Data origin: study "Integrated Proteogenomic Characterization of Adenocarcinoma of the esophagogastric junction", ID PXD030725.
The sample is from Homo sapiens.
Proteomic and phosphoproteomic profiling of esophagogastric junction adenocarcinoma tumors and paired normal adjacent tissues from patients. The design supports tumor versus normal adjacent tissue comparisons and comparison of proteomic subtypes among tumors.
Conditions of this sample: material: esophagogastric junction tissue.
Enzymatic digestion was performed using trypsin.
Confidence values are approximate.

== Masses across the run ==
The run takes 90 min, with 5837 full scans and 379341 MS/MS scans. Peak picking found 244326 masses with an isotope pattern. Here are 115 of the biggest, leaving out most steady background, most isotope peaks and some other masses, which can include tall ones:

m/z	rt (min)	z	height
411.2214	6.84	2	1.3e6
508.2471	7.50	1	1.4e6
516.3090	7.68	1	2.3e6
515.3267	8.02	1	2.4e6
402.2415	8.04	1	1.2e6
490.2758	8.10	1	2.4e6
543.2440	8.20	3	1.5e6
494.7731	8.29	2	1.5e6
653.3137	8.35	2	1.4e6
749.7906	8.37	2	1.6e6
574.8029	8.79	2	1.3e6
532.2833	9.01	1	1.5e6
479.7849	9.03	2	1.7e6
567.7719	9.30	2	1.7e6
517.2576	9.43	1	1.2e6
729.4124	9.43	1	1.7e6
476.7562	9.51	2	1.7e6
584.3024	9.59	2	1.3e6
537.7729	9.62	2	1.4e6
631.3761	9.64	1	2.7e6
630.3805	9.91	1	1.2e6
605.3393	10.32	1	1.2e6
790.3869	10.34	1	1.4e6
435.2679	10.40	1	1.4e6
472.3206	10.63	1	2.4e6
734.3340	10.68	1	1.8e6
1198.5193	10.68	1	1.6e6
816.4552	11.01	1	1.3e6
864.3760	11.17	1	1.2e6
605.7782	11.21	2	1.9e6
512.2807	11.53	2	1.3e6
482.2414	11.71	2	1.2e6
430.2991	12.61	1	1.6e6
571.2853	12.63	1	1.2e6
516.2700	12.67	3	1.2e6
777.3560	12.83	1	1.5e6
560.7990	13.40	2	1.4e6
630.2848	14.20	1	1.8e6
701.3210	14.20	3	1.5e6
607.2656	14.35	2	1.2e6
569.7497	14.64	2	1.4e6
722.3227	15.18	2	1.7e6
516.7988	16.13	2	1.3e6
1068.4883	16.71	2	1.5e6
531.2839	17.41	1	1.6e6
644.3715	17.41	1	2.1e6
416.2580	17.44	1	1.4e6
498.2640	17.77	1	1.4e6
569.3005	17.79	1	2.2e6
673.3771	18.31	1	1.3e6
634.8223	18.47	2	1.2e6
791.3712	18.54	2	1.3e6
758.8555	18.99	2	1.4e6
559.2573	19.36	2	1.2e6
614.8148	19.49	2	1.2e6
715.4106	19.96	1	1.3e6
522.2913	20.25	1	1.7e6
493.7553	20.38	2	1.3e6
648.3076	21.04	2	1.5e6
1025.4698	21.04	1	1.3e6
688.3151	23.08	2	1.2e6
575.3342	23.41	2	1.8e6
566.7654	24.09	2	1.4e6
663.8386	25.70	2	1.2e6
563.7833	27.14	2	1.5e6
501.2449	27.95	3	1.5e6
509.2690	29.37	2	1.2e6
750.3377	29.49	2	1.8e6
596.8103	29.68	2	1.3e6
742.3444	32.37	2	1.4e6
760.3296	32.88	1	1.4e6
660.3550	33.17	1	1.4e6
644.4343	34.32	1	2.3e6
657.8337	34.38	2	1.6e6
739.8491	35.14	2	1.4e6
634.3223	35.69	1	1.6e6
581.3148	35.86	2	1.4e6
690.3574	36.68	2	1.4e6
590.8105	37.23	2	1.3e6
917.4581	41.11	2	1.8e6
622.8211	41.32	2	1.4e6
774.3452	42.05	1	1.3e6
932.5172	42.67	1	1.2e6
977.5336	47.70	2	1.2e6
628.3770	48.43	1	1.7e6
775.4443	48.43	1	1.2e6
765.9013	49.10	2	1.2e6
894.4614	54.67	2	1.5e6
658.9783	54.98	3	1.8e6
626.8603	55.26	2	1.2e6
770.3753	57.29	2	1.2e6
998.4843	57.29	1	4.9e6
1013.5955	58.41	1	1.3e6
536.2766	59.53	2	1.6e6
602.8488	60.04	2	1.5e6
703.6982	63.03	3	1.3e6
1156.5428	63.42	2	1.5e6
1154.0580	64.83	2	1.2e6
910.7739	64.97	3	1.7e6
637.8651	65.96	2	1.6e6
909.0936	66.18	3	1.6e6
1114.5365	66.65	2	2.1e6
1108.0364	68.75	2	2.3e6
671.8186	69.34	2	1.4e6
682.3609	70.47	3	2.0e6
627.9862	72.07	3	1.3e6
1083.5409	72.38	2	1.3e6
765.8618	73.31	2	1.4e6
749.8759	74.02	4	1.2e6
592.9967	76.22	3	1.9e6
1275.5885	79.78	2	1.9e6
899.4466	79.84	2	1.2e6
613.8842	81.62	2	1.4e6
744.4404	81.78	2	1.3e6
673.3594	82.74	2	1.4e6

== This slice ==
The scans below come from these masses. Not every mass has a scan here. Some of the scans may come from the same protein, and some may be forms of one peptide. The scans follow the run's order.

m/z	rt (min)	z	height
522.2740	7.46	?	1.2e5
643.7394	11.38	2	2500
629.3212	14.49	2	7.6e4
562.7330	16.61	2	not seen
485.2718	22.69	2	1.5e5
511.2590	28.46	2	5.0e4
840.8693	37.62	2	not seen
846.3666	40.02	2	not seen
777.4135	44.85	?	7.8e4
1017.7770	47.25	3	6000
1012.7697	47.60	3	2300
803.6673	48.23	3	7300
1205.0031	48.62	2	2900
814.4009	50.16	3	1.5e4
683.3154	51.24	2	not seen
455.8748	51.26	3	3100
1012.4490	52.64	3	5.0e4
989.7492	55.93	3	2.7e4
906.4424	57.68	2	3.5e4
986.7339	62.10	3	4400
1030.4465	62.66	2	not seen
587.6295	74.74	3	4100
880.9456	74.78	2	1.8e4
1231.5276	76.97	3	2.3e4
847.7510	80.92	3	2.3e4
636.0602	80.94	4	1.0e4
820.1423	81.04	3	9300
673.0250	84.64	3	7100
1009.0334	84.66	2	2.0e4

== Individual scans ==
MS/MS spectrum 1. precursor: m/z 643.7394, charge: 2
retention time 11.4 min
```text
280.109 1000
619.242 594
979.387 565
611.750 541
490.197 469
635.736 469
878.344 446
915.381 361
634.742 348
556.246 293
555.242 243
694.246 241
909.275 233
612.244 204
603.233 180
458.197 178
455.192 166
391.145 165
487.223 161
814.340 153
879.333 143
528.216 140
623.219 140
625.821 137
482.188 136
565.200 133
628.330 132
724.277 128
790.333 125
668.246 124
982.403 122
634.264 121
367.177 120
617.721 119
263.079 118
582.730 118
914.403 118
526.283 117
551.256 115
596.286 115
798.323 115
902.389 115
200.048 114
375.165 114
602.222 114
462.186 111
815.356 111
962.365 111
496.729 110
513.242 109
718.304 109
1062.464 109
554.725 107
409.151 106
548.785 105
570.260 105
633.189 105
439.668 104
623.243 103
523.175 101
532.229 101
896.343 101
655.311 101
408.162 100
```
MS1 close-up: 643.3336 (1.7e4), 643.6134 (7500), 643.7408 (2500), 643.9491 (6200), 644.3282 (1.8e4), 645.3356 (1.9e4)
Annotated peaks:
* 280.109 = a2+
* 391.145 = b3-H2O+
* 409.151 = b3+
* 439.668 = y6++
* 458.197 = y7-CH4SO++
* 490.197 = y7++
* 554.725 = y8-H2O++
* 555.242 = y4-CH4SO+
* 602.222 = y4-NH3+
* 611.750 = parent-CH4SO++
* 619.242 = y4+
* 634.742 = parent-H2O++
* 668.246 = b5+
* 718.304 = y5+
* 814.340 = y6-CH4SO+
* 878.344 = y6+
* 915.381 = y7-CH4SO+
* 962.365 = y7-NH3+
* 979.387 = y7+
What it could be: {"C[Carbamidomethyl]FTC[Carbamidomethyl]VM[Oxidation]C[Carbamidomethyl]HR": 0.90}
Source protein: Lipoma-preferred partner (LPP, Q93052)

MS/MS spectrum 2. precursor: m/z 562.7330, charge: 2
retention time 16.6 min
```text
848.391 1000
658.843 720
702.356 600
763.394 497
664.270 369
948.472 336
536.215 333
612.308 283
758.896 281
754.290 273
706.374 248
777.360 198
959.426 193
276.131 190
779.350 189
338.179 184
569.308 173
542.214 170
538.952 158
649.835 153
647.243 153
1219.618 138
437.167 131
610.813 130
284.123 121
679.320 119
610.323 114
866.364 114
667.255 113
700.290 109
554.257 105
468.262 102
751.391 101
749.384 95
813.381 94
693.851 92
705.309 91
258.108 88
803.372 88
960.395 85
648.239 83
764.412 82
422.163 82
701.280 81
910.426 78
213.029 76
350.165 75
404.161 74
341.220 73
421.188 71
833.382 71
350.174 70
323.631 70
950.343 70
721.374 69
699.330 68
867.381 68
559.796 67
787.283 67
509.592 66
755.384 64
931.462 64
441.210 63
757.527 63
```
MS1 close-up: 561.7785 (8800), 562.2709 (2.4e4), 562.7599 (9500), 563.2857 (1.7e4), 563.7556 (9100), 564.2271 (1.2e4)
Annotated peaks:
* 258.108 = b3+
* 404.161 = y3-NH3+
* 421.188 = y3+
* 536.215 = y4+
* 667.255 = y5+
* 754.290 = y6+
* 867.381 = y7+
What it could be: {"ADALSMDNC[Carbamidomethyl]K": 0.90}
Source protein: DnaJ homolog subfamily B member 14 (DNAJB14, Q8TBM8)

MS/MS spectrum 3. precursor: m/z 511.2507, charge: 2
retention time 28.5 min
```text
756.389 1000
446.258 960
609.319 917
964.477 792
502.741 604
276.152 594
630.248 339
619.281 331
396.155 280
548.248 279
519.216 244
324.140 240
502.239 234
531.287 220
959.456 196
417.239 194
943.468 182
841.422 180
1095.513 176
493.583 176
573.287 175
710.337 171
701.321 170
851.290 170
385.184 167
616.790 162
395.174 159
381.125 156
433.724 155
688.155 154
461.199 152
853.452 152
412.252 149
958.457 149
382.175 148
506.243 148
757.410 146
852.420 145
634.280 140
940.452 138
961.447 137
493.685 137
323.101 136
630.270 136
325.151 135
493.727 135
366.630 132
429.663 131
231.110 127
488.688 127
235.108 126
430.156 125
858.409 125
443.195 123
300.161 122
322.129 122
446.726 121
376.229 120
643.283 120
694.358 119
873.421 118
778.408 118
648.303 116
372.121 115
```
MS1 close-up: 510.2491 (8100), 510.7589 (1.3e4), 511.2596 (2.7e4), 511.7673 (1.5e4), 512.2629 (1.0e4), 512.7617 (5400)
Annotated peaks:
* 235.108 = internal-YA
* 276.152 = y2+
* 382.175 = internal-FYA
* 395.174 = b4-H2O+
* 396.155 = b4-NH3+
* 446.258 = y4+
* 502.239 = parent-H2O++
* 502.741 = parent-NH3++
* 609.319 = y5+
* 630.248 = b6-NH3+
* 756.389 = y6+
* 853.452 = y7+
* 964.477 = y8+
What it could be: {"GQ[Ammonia-loss]PFYAVEK": 0.70}
Source protein: Lipoma-preferred partner (LPP, Q93052), if the peptide is right

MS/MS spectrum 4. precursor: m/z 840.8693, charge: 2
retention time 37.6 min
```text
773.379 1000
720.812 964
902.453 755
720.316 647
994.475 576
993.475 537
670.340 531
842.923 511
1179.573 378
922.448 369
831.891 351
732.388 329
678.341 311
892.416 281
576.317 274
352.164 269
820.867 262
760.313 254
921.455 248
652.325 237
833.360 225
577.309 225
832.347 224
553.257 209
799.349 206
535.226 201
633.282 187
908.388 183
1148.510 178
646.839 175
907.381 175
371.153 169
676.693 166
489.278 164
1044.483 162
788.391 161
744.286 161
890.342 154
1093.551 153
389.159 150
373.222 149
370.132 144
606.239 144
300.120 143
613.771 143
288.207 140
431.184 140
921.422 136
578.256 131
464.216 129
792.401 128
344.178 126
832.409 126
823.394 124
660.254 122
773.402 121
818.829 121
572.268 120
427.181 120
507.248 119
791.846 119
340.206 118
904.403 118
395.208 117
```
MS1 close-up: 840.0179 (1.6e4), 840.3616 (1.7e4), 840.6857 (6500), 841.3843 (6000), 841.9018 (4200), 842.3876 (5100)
Annotated peaks:
* 352.164 = b3+
* 535.226 = y4+
* 760.313 = b6+
* 832.347 = parent-NH3++
* 904.403 = y7-NH3+
* 921.422 = y7+
What it could be: {"HVDC[Carbamidomethyl]FTC[Carbamidomethyl]IIC[Carbamidomethyl]NNK": 0.25}
Source protein: Lipoma-preferred partner (LPP, Q93052), if the peptide is right

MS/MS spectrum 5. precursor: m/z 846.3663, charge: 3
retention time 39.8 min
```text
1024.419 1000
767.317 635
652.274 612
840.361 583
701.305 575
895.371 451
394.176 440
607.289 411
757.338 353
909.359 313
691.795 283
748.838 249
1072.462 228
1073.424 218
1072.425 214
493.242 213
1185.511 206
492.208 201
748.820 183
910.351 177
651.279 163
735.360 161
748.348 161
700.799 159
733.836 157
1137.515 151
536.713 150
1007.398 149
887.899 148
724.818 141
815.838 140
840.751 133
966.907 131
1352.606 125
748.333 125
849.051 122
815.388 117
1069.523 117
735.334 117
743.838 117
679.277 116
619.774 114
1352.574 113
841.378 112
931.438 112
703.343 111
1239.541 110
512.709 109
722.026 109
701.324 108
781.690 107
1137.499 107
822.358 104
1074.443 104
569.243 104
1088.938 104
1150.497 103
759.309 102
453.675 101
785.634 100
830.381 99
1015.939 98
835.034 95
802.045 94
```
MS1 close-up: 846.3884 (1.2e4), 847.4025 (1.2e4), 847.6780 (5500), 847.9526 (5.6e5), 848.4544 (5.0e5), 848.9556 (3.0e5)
Annotated peaks:
* 394.176 = y3+
* 493.242 = y4+
* 512.709 = y8++
* 536.713 = b8++
* 607.289 = y5+
* 619.774 = y10++
* 652.274 = b5+
* 691.795 = b11-H2O++
* 700.799 = b11++
* 724.818 = y12-NH3++
* 748.333 = b12-H2O++
* 748.838 = b12-NH3++
* 757.338 = b12++
* 767.317 = y6+
* 840.361 = parent-H2O+++
* 895.371 = y7+
* 909.359 = b7+
* 1007.398 = y8-NH3+
* 1024.419 = y8+
* 1072.425 = b8+
* 1072.462 = b17++
* 1073.424 = b8+ M+1
* 1137.499 = y9+
* 1185.511 = b9+
* 1352.606 = y11+
What it could be: {"KAYC[Carbamidomethyl]EPC[Carbamidomethyl]YINTLEQC[Carbamidomethyl]NVC[Carbamidomethyl]SK": 0.99}
Source protein: Lipoma-preferred partner (LPP, Q93052)

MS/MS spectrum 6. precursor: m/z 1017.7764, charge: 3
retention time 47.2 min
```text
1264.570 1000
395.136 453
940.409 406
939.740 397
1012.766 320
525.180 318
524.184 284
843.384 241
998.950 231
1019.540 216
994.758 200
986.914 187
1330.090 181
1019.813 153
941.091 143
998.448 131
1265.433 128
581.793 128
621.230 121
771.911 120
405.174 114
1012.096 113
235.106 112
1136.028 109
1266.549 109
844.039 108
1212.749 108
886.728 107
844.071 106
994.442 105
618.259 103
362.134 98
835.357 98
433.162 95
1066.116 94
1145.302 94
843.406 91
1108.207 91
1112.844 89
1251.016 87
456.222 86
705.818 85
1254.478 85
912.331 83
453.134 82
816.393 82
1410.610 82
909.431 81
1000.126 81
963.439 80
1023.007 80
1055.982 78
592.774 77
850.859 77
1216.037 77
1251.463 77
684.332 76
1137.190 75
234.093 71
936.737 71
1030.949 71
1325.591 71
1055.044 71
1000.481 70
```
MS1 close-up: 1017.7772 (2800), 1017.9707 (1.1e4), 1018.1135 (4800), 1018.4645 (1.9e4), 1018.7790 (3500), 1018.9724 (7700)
Annotated peaks:
* 235.106 = b2+
* 395.136 = b3+
* 524.184 = b4+
* 621.230 = b5+
* 939.740 = y22+++
* 1012.096 = parent-NH3+++
* 1136.028 = y18++
* 1216.037 = y19++
* 1254.478 = b10-H2O+
* 1264.570 = y20++
What it could be: {"AYC[Carbamidomethyl]EPC[Carbamidomethyl]YINTLEQC[Carbamidomethyl]NVC[Carbamidomethyl]SKPIM[Oxidation]ER": 0.60}
Source protein: Lipoma-preferred partner (LPP, Q93052), if the peptide is right

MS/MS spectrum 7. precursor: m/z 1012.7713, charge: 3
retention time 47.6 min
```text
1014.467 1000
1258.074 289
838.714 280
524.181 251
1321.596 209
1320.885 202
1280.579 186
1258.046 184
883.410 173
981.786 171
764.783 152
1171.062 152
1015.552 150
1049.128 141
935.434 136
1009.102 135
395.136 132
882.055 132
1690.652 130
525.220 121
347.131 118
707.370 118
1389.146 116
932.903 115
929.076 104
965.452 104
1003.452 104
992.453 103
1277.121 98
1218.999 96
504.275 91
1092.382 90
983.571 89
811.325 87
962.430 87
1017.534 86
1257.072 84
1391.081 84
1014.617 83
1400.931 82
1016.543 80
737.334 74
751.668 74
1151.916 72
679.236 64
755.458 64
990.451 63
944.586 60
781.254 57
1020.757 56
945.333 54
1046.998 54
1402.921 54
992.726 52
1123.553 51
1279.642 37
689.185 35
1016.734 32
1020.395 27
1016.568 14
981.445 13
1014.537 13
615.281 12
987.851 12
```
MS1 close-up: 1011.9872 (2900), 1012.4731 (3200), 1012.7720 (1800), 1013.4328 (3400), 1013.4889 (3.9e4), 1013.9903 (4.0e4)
Annotated peaks:
* 395.136 = b3+
* 524.181 = b4+
* 781.254 = b6+
* 981.445 = y16-H2O++
* 990.451 = y16++
* 1003.452 = y8-NH3+
* 1046.998 = y17++
* 1257.072 = y20++
* 1321.596 = y21++
What it could be: {"AYC[Carbamidomethyl]EPC[Carbamidomethyl]YIN[Deamidated]TLEQC[Carbamidomethyl]NVC[Carbamidomethyl]SKPIMER": 0.25, "AYC[Carbamidomethyl]EPC[Carbamidomethyl]YINTLEQC[Carbamidomethyl]N[Deamidated]VC[Carbamidomethyl]SKPIMER": 0.20, "AYC[Carbamidomethyl]EPC[Carbamidomethyl]YINTLEQ[Deamidated]C[Carbamidomethyl]NVC[Carbamidomethyl]SKPIMER": 0.05}
Source protein: Lipoma-preferred partner (LPP, Q93052), if the peptide is right

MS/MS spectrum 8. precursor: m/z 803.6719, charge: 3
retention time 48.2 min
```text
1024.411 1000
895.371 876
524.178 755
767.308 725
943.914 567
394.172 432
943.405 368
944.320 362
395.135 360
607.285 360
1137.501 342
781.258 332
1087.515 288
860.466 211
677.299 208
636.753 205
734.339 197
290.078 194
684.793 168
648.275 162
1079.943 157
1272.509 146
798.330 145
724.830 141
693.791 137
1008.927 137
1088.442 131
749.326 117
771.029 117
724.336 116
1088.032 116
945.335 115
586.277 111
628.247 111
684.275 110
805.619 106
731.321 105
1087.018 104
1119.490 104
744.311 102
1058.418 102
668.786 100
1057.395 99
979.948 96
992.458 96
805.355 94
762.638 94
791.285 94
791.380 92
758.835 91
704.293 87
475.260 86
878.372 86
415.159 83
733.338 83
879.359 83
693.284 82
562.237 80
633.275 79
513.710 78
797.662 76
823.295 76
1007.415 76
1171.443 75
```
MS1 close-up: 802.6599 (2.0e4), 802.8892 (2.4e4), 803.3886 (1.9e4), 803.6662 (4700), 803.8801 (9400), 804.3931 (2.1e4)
Compared with scan 5, this peptide measures about 128.08 Da lighter. Shared peaks include scan 5's y3+, y5+, y6+, y7+, y8+ and y9+. Shifted by that mass: scan 5's b5+ to 524.178 (b4+ here), b7+ to 781.258 (b6+ here), b8+ to 944.320 (b7+ here).
Annotated peaks:
* 290.078 = internal-C[Carbamidomethyl]E
* 394.172 = y3+
* 395.135 = b3+
* 524.178 = b4+
* 607.285 = y5+
* 648.275 = internal-PC[Carbamidomethyl]YIN
* 724.336 = y12-H2O++
* 724.830 = y12-NH3++
* 733.338 = y12++
* 749.326 = internal-PC[Carbamidomethyl]YINT
* 767.308 = y6+
* 781.258 = b6+
* 797.662 = parent-H2O+++
* 895.371 = y7+
* 943.405 = y15++
* 943.914 = y15++ M+1
* 944.320 = b7+
* 1024.411 = y8+
* 1057.395 = b8+
* 1119.490 = y9-H2O+
* 1137.501 = y9+
* 1171.443 = b9+
* 1272.509 = b10+
What it could be: {"AYC[Carbamidomethyl]EPC[Carbamidomethyl]YINTLEQC[Carbamidomethyl]NVC[Carbamidomethyl]SK": 0.99}
Source protein: Lipoma-preferred partner (LPP, Q93052)

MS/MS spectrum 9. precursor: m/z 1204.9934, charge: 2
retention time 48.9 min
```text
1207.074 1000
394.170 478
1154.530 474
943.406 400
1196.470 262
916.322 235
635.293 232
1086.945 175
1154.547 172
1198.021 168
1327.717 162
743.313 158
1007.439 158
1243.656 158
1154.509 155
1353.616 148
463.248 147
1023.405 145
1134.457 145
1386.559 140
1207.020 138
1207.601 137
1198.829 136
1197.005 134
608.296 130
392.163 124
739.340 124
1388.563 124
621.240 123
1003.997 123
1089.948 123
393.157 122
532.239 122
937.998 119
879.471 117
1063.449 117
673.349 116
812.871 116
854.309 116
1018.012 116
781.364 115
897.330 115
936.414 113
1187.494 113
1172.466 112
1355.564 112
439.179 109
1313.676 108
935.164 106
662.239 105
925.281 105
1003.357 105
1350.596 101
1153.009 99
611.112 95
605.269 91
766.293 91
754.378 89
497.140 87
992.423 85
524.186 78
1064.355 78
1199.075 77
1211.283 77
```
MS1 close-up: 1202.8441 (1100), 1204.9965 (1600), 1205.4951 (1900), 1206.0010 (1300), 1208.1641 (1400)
Annotated peaks: no assignments
What it could be: no reliable match

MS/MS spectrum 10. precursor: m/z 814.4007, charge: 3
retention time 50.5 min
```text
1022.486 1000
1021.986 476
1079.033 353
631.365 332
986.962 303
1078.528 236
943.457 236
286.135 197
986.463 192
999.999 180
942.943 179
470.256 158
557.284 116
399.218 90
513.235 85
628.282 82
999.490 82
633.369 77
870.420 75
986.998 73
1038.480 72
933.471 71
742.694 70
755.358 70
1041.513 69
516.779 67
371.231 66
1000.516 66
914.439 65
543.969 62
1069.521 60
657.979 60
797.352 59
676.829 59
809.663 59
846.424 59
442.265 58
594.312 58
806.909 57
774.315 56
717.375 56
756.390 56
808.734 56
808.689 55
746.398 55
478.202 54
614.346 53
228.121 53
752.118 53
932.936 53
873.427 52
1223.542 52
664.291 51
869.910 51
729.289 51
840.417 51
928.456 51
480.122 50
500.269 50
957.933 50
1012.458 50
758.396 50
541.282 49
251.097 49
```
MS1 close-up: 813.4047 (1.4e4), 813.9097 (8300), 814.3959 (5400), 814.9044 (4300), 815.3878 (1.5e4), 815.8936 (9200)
Annotated peaks:
* 286.135 = b3+
* 399.218 = b4+
* 442.265 = a5+
* 470.256 = b5+
* 557.284 = b6+
* 614.346 = y5-NH3+
* 631.365 = y5+
* 746.398 = y6+
* 755.358 = b15++
* 808.734 = parent-NH3+++
* 914.439 = y15++
* 942.943 = y16++
* 986.463 = y17++
* 986.962 = y17++ M+1
* 1021.986 = y18++
* 1022.486 = y18++ M+1
* 1069.521 = y19-H2O++
* 1078.528 = y19++
* 1079.033 = y19++ M+1
What it could be: {"GDLLASGSDDQHTIVWDPLHHK": 0.90}
Source protein: WD and tetratricopeptide repeats protein 1 (WDTC1, Q8N5D0)

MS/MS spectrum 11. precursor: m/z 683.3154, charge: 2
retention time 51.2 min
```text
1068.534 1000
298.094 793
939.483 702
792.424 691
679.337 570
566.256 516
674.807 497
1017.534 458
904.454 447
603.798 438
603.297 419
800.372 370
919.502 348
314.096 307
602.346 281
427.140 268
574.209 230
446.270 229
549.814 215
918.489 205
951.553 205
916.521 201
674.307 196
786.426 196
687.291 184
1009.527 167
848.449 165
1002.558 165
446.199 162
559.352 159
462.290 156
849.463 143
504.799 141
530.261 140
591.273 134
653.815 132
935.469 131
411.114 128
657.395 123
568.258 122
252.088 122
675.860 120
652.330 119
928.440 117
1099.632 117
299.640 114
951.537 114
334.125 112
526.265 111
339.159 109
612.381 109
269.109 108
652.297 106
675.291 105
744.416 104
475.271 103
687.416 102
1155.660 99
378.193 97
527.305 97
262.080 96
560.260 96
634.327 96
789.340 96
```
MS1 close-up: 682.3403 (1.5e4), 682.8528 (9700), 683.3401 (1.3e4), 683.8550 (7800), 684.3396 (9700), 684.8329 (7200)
Annotated peaks:
* 298.094 = b2+
* 427.140 = b3+
* 526.265 = y8-NH3++
* 566.256 = y4+
* 574.209 = b4+
* 603.297 = y9++
* 603.798 = y9++ M+1
* 674.307 = parent-H2O++
* 674.807 = parent-NH3++
* 679.337 = y5+
* 687.291 = b5+
* 792.424 = y6+
* 800.372 = b6+
* 939.483 = y7+
* 1068.534 = y8+
What it could be: {"C[Carbamidomethyl]HEFLIFEDR": 0.99}
Source protein: Uridine 5'-monophosphate synthase (UMPS, P11172)

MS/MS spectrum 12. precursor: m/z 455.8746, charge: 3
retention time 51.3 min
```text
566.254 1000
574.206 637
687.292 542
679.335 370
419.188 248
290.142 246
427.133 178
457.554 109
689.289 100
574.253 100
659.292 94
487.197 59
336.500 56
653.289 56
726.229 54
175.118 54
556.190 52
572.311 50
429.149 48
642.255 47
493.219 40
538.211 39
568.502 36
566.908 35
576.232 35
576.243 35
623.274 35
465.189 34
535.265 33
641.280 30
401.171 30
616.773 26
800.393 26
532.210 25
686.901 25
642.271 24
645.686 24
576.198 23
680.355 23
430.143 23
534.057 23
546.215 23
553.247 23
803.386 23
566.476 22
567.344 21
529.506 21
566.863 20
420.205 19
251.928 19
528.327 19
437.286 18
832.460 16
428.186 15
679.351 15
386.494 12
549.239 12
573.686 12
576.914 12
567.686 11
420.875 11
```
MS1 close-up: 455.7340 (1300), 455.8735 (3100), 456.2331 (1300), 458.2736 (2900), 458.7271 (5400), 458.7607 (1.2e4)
Same neutral mass as scan 11, at another charge and at about the same time. Shared peaks include that scan's b3+, b4+, b5+, y4+ and y5+.
Annotated peaks:
* 175.118 = y1+
* 290.142 = y2+
* 401.171 = y3-H2O+
* 419.188 = y3+
* 427.133 = b3+
* 549.239 = y4-NH3+
* 556.190 = b4-H2O+
* 566.254 = y4+
* 574.206 = b4+
* 659.292 = a5+
* 679.335 = y5+
* 687.292 = b5+
What it could be: {"C[Carbamidomethyl]HEFLIFEDR": 0.99}
Source protein: Uridine 5'-monophosphate synthase (UMPS, P11172)

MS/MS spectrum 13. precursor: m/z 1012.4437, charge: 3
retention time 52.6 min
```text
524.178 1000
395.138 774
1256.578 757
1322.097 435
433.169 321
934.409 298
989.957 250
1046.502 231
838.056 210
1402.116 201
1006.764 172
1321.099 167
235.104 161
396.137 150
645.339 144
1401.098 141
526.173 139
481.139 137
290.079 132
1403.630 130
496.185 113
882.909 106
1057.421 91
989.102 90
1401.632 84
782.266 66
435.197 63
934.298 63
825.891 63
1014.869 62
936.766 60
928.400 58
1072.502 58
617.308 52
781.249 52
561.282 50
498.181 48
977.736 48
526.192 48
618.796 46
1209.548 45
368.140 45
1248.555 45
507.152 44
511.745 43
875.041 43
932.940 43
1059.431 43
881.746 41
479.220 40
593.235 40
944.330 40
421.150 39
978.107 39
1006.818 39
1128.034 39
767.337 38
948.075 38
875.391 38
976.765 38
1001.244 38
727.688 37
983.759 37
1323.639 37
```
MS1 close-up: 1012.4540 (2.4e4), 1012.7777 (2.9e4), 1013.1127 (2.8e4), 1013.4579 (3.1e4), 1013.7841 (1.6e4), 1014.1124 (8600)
Against scan 8, this peptide measures about 626.32 Da heavier. Shared peaks include scan 8's b3+, b4+ and b7+. Shifted by that mass, divided by the ion's charge: that scan's y12++ to 1046.502 (y17++ here), y15++ to 1256.578 (y20++ here).
Annotated peaks:
* 235.104 = b2+
* 290.079 = internal-C[Carbamidomethyl]E
* 395.138 = b3+
* 435.197 = y3+
* 496.185 = a4+
* 524.178 = b4+
* 617.308 = y10++
* 645.339 = y5+
* 932.940 = y15++
* 934.409 = y22+++
* 944.330 = b7+
* 989.957 = y16++
* 1006.764 = parent-NH3+++
* 1046.502 = y17++
* 1057.421 = b8+
* 1128.034 = y18++
* 1256.578 = y20++
* 1321.099 = y21++
* 1401.098 = y22++
What it could be: {"AYC[Carbamidomethyl]EPC[Carbamidomethyl]YINTLEQC[Carbamidomethyl]NVC[Carbamidomethyl]SKPIMER": 0.90}
Source protein: Lipoma-preferred partner (LPP, Q93052)

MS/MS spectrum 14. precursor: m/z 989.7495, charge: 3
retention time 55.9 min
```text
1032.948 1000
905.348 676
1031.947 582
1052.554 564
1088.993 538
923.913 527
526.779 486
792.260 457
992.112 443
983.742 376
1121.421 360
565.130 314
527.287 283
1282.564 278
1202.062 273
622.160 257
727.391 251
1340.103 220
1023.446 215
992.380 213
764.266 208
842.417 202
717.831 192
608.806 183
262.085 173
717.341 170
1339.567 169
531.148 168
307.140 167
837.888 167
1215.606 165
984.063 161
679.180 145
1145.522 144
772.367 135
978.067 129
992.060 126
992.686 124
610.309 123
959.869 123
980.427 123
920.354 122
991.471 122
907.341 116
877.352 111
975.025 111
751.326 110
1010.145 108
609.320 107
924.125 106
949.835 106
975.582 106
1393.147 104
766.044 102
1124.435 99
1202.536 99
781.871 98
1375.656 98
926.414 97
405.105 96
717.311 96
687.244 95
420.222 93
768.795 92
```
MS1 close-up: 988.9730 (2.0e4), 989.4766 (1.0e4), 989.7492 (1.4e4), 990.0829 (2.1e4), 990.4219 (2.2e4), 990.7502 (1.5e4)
Annotated peaks:
* 262.085 = a2+
* 307.140 = y2+
* 405.105 = b3+
* 420.222 = y3+
* 526.779 = y9++
* 565.130 = b4+
* 622.160 = b5+
* 679.180 = b6+
* 727.391 = y6+
* 764.266 = a7+
* 772.367 = y13-NH3++
* 792.260 = b7+
* 837.888 = y14++
* 842.417 = y7+
* 877.352 = a8+
* 905.348 = b8+
* 923.913 = y16++
* 983.742 = parent-H2O+++
* 984.063 = parent-NH3+++
* 992.380 = b9+
* 1023.446 = y18-NH3++
* 1031.947 = y18++
* 1052.554 = y9+
* 1121.421 = b10+
* 1202.062 = y22++
* 1215.606 = y10+
* 1339.567 = y24++
* 1375.656 = y11+
What it could be: {"C[Carbamidomethyl]EDC[Carbamidomethyl]GGLLSEGDNQGC[Carbamidomethyl]YPLDGHILC[Carbamidomethyl]K": 0.99}
Source protein: Lipoma-preferred partner (LPP, Q93052)

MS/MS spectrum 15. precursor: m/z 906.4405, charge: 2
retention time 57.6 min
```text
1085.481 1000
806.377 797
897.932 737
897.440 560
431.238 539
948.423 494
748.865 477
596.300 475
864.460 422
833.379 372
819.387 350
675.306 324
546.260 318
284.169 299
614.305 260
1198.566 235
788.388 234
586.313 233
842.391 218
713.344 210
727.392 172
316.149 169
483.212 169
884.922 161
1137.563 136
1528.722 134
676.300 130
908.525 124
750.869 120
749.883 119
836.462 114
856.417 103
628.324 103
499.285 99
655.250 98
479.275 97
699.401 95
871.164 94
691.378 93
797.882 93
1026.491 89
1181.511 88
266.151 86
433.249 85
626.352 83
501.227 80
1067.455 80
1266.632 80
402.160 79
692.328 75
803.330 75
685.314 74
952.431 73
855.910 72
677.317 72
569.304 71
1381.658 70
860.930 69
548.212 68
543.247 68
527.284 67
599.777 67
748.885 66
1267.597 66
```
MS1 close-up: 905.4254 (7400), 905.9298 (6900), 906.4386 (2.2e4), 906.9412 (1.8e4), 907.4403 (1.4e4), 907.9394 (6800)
Annotated peaks:
* 284.169 = y2+
* 316.149 = b3+
* 431.238 = y3+
* 483.212 = b6-H2O+
* 501.227 = b6+
* 543.247 = y8++
* 546.260 = y4+
* 586.313 = a7+
* 596.300 = b7-H2O+
* 599.777 = y9++
* 614.305 = b7+
* 675.306 = y5+
* 699.401 = a8+
* 713.344 = y12++
* 727.392 = b8+
* 748.865 = y13++
* 788.388 = y6+
* 797.882 = y14-NH3++
* 806.377 = y14++
* 833.379 = b15++
* 836.462 = a9+
* 855.910 = y15++
* 856.417 = y15++ M+1
* 864.460 = b9+
* 897.440 = parent-H2O++
* 897.932 = parent-NH3++
* 948.423 = y7+
* 1067.455 = y8-H2O+
* 1085.481 = y8+
* 1137.563 = b11+
* 1181.511 = y9-NH3+
* 1198.566 = y9+
* 1266.632 = b12+
* 1381.658 = b13+
* 1528.722 = b14+
What it could be: {"TVDAGGLIHC[Carbamidomethyl]IEDFHK": 0.99}
Source protein: Lipoma-preferred partner (LPP, Q93052)

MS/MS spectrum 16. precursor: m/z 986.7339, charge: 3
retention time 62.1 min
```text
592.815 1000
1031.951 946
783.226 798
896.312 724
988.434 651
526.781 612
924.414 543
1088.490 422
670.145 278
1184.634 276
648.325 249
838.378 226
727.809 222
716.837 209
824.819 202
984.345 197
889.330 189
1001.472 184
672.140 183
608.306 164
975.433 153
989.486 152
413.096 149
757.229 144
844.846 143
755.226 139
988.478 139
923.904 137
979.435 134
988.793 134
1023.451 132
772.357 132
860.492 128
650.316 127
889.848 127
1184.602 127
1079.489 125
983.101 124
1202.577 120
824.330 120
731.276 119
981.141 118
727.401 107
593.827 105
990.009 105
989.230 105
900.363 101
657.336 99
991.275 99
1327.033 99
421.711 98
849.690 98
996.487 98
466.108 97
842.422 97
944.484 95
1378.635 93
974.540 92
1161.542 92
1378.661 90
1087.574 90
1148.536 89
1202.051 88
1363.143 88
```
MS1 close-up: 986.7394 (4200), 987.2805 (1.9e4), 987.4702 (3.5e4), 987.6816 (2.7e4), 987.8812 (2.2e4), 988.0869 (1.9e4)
Annotated peaks:
* 421.711 = y7++
* 526.781 = y9++
* 608.306 = y10++
* 670.145 = b6+
* 716.837 = y12++
* 727.401 = y6+
* 772.357 = y13-NH3++
* 783.226 = b7+
* 842.422 = y7+
* 896.312 = b8+
* 923.904 = y16++
* 979.435 = y17-H2O++
* 988.434 = y17++
* 1023.451 = y18-NH3++
* 1031.951 = y18++
* 1079.489 = y19-H2O++
* 1088.490 = y19++
* 1202.051 = y22++
What it could be: {"C[Trioxidation]EDC[Carbamidomethyl]GGLLSEGDNQGC[Carbamidomethyl]YPLDGHILC[Carbamidomethyl]K": 0.40}
Source protein: Lipoma-preferred partner (LPP, Q93052), if the peptide is right

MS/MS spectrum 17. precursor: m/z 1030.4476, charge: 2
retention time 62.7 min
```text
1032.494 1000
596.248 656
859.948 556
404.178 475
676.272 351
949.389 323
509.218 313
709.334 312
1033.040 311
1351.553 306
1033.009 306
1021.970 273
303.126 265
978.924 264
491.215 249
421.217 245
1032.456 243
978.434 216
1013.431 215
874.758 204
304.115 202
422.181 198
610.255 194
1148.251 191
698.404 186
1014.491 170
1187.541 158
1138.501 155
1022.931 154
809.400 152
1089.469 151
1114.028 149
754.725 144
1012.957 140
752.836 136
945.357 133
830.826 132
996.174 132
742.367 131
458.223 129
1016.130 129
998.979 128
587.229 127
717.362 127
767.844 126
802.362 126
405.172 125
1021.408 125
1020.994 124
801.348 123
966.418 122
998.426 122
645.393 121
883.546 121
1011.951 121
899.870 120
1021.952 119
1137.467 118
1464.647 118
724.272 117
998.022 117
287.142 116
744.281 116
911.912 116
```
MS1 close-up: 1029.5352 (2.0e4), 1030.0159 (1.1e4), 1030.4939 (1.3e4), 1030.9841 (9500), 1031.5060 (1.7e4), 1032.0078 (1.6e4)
Annotated peaks:
* 303.126 = y3-H2O+
* 304.115 = y3-NH3+
* 404.178 = y4-H2O+
* 422.181 = y4+
* 491.215 = y5-H2O+
* 509.218 = y5+
* 596.248 = y6+
* 709.334 = y7+
* 724.272 = b6+
* 949.389 = b8+
* 1137.467 = b10+
* 1351.553 = b12+
* 1464.647 = b13+
What it could be: {"FGPFC[Carbamidomethyl]DPQSTDVISSTQSS": 0.90}
Source protein: Activating transcription factor 7-interacting protein 1 (ATF7IP, Q6VMQ6)

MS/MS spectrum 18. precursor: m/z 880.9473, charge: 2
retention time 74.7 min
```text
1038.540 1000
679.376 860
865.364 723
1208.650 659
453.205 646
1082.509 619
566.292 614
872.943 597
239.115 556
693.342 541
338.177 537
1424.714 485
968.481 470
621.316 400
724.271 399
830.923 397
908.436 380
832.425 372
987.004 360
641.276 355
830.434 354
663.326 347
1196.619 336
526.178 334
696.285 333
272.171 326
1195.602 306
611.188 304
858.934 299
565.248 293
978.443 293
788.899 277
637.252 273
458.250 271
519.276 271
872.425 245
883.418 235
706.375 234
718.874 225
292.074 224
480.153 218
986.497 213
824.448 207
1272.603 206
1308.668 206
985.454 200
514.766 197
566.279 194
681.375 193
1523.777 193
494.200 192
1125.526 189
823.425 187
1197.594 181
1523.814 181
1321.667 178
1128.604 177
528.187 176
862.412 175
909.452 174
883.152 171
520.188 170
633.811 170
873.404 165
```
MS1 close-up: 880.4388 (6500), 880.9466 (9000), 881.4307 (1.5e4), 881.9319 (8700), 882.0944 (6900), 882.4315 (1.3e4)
Annotated peaks:
* 239.115 = b2+
* 338.177 = b3+
* 453.205 = b4+
* 566.292 = b5+
* 679.376 = b6+
* 706.375 = y6+
* 830.434 = y14++
* 872.425 = parent-NH3++
* 908.436 = b8+
* 968.481 = y8+
* 1082.509 = y9+
* 1195.602 = y10+
* 1308.668 = y11+
What it could be: {"THVDILNDFTLDVMK": 0.99}
Source protein: Uridine 5'-monophosphate synthase (UMPS, P11172)
Another precursor seems to contribute: MC[Carbamidomethyl]DFGISGYLVDSVAK (2+, m/z 881.42): y5+ 519.276, b5+ 611.188, b6+ 724.271, y10+ 1038.540, y12+ 1208.650

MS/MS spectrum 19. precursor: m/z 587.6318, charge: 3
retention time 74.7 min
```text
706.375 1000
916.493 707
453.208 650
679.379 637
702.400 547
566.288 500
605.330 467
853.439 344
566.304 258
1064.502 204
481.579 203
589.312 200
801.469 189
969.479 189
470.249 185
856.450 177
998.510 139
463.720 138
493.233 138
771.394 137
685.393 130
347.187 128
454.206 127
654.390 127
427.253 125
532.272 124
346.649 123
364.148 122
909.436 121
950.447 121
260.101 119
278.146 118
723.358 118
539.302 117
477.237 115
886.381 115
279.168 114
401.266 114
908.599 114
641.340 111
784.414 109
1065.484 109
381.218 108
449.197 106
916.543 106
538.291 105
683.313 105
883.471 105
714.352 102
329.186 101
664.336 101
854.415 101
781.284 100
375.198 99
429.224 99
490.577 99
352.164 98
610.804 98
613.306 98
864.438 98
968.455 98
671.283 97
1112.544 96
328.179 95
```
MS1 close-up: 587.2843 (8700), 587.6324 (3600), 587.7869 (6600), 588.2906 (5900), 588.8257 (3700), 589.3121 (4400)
Same neutral mass as scan 18, in a different charge state and at about the same time. Recurring here: that scan's b4+, b5+, b6+ and y6+.
Annotated peaks:
* 364.148 = internal-DFT
* 453.208 = b4+
* 566.288 = b5+
* 605.330 = y5+
* 679.379 = b6+
* 706.375 = y6+
* 853.439 = y7+
* 950.447 = y8-H2O+
* 968.455 = y8+
* 1064.502 = y9-H2O+
* 1065.484 = y9-NH3+
What it could be: {"THVDILNDFTLDVMK": 0.90}
Source protein: Uridine 5'-monophosphate synthase (UMPS, P11172)

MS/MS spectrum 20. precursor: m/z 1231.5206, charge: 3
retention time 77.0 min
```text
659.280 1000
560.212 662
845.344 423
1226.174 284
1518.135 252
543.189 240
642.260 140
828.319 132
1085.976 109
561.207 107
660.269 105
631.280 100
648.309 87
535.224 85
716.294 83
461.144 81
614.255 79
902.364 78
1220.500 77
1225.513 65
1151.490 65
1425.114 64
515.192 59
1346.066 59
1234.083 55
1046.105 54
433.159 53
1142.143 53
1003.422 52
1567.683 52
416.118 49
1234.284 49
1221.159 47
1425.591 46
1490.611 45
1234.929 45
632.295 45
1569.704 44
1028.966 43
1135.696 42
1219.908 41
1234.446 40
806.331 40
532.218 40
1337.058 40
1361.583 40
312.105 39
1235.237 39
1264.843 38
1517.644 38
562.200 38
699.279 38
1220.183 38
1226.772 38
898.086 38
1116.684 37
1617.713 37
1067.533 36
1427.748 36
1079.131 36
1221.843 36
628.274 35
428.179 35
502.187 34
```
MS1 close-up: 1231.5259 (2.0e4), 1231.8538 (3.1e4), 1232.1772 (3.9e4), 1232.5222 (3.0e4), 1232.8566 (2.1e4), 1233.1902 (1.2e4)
Annotated peaks:
* 461.144 = b4+
* 532.218 = a5+
* 535.224 = y4+
* 543.189 = b5-NH3+
* 560.212 = b5+
* 631.280 = y5-NH3+
* 642.260 = b6-NH3+
* 648.309 = y5+
* 659.280 = b6+
* 699.279 = b7-NH3+
* 716.294 = b7+
* 828.319 = b8-NH3+
* 845.344 = b8+
* 902.364 = b9+
* 1003.422 = b10+
* 1225.513 = parent-H2O+++
* 1337.058 = y22-NH3++
* 1517.644 = y26++
What it could be: {"C[Carbamidomethyl]GENVVGEGTGC[Carbamidomethyl]TAMDQVFHVDC[Carbamidomethyl]FTC[Carbamidomethyl]IIC[Carbamidomethyl]NNK": 0.90}
Source protein: Lipoma-preferred partner (LPP, Q93052)

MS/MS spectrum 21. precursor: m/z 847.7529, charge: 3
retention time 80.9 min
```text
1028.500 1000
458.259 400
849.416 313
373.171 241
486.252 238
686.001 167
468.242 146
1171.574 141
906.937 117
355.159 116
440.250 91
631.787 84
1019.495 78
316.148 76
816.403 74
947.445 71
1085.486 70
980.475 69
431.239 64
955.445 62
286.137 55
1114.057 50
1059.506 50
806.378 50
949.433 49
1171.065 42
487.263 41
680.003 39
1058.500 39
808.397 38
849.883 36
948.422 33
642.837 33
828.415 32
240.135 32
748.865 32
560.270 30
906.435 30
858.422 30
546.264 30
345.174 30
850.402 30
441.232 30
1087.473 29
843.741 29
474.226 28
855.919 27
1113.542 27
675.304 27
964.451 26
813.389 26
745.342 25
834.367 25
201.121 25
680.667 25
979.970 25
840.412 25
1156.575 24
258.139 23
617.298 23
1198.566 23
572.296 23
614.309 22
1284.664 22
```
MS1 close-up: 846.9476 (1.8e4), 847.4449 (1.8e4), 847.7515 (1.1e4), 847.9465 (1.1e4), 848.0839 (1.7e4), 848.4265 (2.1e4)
Relative to scan 15, the neutral mass is about 729.37 Da heavier. The peaks in common include that scan's y4+, y5+, y7+, y8+, y9+, y13++, y14++ and y15++.
Annotated peaks:
* 201.121 = b2+
* 286.137 = internal-LDG
* 316.148 = b3+
* 345.174 = a4+
* 355.159 = b4-H2O+
* 373.171 = b4+
* 431.239 = y3+
* 458.259 = a5+
* 468.242 = b5-H2O+
* 486.252 = b5+
* 546.264 = y4+
* 560.270 = internal-PFTVD
* 675.304 = y5+
* 748.865 = y13++
* 806.378 = y14++
* 855.919 = y15++
* 906.435 = y16++
* 948.422 = y7+
* 979.970 = y17++
* 1019.495 = y18-H2O++
* 1028.500 = y18++
* 1085.486 = y8+
* 1113.542 = y20++
* 1171.065 = y21++
* 1198.566 = y9+
What it could be: {"SLDGIPFTVDAGGLIHC[Carbamidomethyl]IEDFHK": 0.99}
Source protein: Lipoma-preferred partner (LPP, Q93052)

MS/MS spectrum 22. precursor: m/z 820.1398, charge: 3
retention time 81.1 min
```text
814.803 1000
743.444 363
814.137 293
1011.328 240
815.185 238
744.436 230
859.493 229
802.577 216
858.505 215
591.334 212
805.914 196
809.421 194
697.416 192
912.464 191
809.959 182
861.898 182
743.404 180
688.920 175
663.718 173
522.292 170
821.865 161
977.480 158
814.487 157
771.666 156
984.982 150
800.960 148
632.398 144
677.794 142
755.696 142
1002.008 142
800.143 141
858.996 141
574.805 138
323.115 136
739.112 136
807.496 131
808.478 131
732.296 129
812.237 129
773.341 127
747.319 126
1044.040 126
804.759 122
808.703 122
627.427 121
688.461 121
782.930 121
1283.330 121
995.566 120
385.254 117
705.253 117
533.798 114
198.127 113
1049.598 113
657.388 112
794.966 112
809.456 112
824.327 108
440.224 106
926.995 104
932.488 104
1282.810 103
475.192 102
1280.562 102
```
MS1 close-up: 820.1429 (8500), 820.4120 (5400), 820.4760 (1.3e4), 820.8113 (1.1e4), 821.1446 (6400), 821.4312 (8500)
Annotated peaks: no assignments
What it could be: none found

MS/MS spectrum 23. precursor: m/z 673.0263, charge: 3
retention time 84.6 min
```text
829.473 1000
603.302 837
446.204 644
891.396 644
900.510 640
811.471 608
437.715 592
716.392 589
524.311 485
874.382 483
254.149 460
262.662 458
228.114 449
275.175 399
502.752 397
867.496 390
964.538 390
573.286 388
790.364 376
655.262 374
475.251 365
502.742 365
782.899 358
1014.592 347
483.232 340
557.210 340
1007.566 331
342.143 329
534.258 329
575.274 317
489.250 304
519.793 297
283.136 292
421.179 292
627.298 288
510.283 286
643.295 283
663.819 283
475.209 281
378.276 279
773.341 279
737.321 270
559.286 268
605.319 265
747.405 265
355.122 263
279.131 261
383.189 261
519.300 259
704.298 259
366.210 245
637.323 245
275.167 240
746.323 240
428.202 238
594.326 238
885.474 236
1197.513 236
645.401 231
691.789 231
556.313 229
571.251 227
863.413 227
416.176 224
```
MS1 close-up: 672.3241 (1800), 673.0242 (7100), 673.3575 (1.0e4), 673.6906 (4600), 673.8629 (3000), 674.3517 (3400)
Annotated peaks:
* 275.175 = y3+
* 475.251 = y5+
* 603.302 = y6+
* 643.295 = b7-H2O+
* 716.392 = y7+
* 773.341 = b8-NH3+
* 790.364 = b8+
* 811.471 = y8-H2O+
* 829.473 = y8+
* 863.413 = a9+
* 874.382 = b9-NH3+
* 891.396 = b9+
* 900.510 = y9+
What it could be: {"QSSSASLETLLALLQAEGAK": 0.90}
Source protein: Vacuolar protein sorting-associated protein 37B (VPS37B, Q9H9H4)

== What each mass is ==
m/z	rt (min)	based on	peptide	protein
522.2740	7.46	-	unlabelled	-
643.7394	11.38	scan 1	C[Carbamidomethyl]FTC[Carbamidomethyl]VM[Oxidation]C[Carbamidomethyl]HR	LPP
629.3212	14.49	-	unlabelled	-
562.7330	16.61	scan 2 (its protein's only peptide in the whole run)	ADALSMDNC[Carbamidomethyl]K	DNAJB14 (rests on one peptide)
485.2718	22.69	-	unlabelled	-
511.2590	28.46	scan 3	GQ[Ammonia-loss]PFYAVEK (uncertain)	LPP, if the peptide is right
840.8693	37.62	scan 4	HVDC[Carbamidomethyl]FTC[Carbamidomethyl]IIC[Carbamidomethyl]NNK (only a guess)	LPP, if the peptide is right
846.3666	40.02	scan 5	KAYC[Carbamidomethyl]EPC[Carbamidomethyl]YINTLEQC[Carbamidomethyl]NVC[Carbamidomethyl]SK	LPP
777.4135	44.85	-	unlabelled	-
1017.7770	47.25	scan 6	AYC[Carbamidomethyl]EPC[Carbamidomethyl]YINTLEQC[Carbamidomethyl]NVC[Carbamidomethyl]SKPIM[Oxidation]ER (uncertain)	LPP, if the peptide is right
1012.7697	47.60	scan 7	AYC[Carbamidomethyl]EPC[Carbamidomethyl]YIN[Deamidated]TLEQC[Carbamidomethyl]NVC[Carbamidomethyl]SKPIMER (only a guess)	LPP, if the peptide is right
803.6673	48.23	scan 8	AYC[Carbamidomethyl]EPC[Carbamidomethyl]YINTLEQC[Carbamidomethyl]NVC[Carbamidomethyl]SK	LPP
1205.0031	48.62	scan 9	unlabelled	-
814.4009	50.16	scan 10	GDLLASGSDDQHTIVWDPLHHK	WDTC1
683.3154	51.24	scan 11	C[Carbamidomethyl]HEFLIFEDR	UMPS
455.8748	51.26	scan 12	C[Carbamidomethyl]HEFLIFEDR	UMPS
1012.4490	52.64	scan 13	AYC[Carbamidomethyl]EPC[Carbamidomethyl]YINTLEQC[Carbamidomethyl]NVC[Carbamidomethyl]SKPIMER	LPP
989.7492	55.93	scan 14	C[Carbamidomethyl]EDC[Carbamidomethyl]GGLLSEGDNQGC[Carbamidomethyl]YPLDGHILC[Carbamidomethyl]K	LPP
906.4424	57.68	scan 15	TVDAGGLIHC[Carbamidomethyl]IEDFHK	LPP
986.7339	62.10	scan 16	C[Trioxidation]EDC[Carbamidomethyl]GGLLSEGDNQGC[Carbamidomethyl]YPLDGHILC[Carbamidomethyl]K (only a guess)	LPP, if the peptide is right
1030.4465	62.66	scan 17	FGPFC[Carbamidomethyl]DPQSTDVISSTQSS	ATF7IP
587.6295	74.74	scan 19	THVDILNDFTLDVMK	UMPS
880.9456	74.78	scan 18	THVDILNDFTLDVMK	UMPS
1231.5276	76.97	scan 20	C[Carbamidomethyl]GENVVGEGTGC[Carbamidomethyl]TAMDQVFHVDC[Carbamidomethyl]FTC[Carbamidomethyl]IIC[Carbamidomethyl]NNK	LPP
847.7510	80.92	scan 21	SLDGIPFTVDAGGLIHC[Carbamidomethyl]IEDFHK	LPP
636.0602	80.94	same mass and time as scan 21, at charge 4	SLDGIPFTVDAGGLIHC[Carbamidomethyl]IEDFHK	LPP
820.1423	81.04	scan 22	unlabelled	-
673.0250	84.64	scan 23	QSSSASLETLLALLQAEGAK	VPS37B
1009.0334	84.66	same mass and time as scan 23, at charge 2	QSSSASLETLLALLQAEGAK	VPS37B

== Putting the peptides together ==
- Scans 1, 5, 8, 13, 14, 15, 20 and 21: 8 peptides of Lipoma-preferred partner (LPP, Q93052). These scans cover residues 419-450, 462-486, 499-530 and 569-594 of its 612 residues. Scans 3, 4, 6, 7 and 16 may belong here too.
- Scans 11, 12, 18 and 19: 2 peptides of Uridine 5'-monophosphate synthase (UMPS, P11172). These scans cover residues 282-296 and 304-313 of its 480 residues.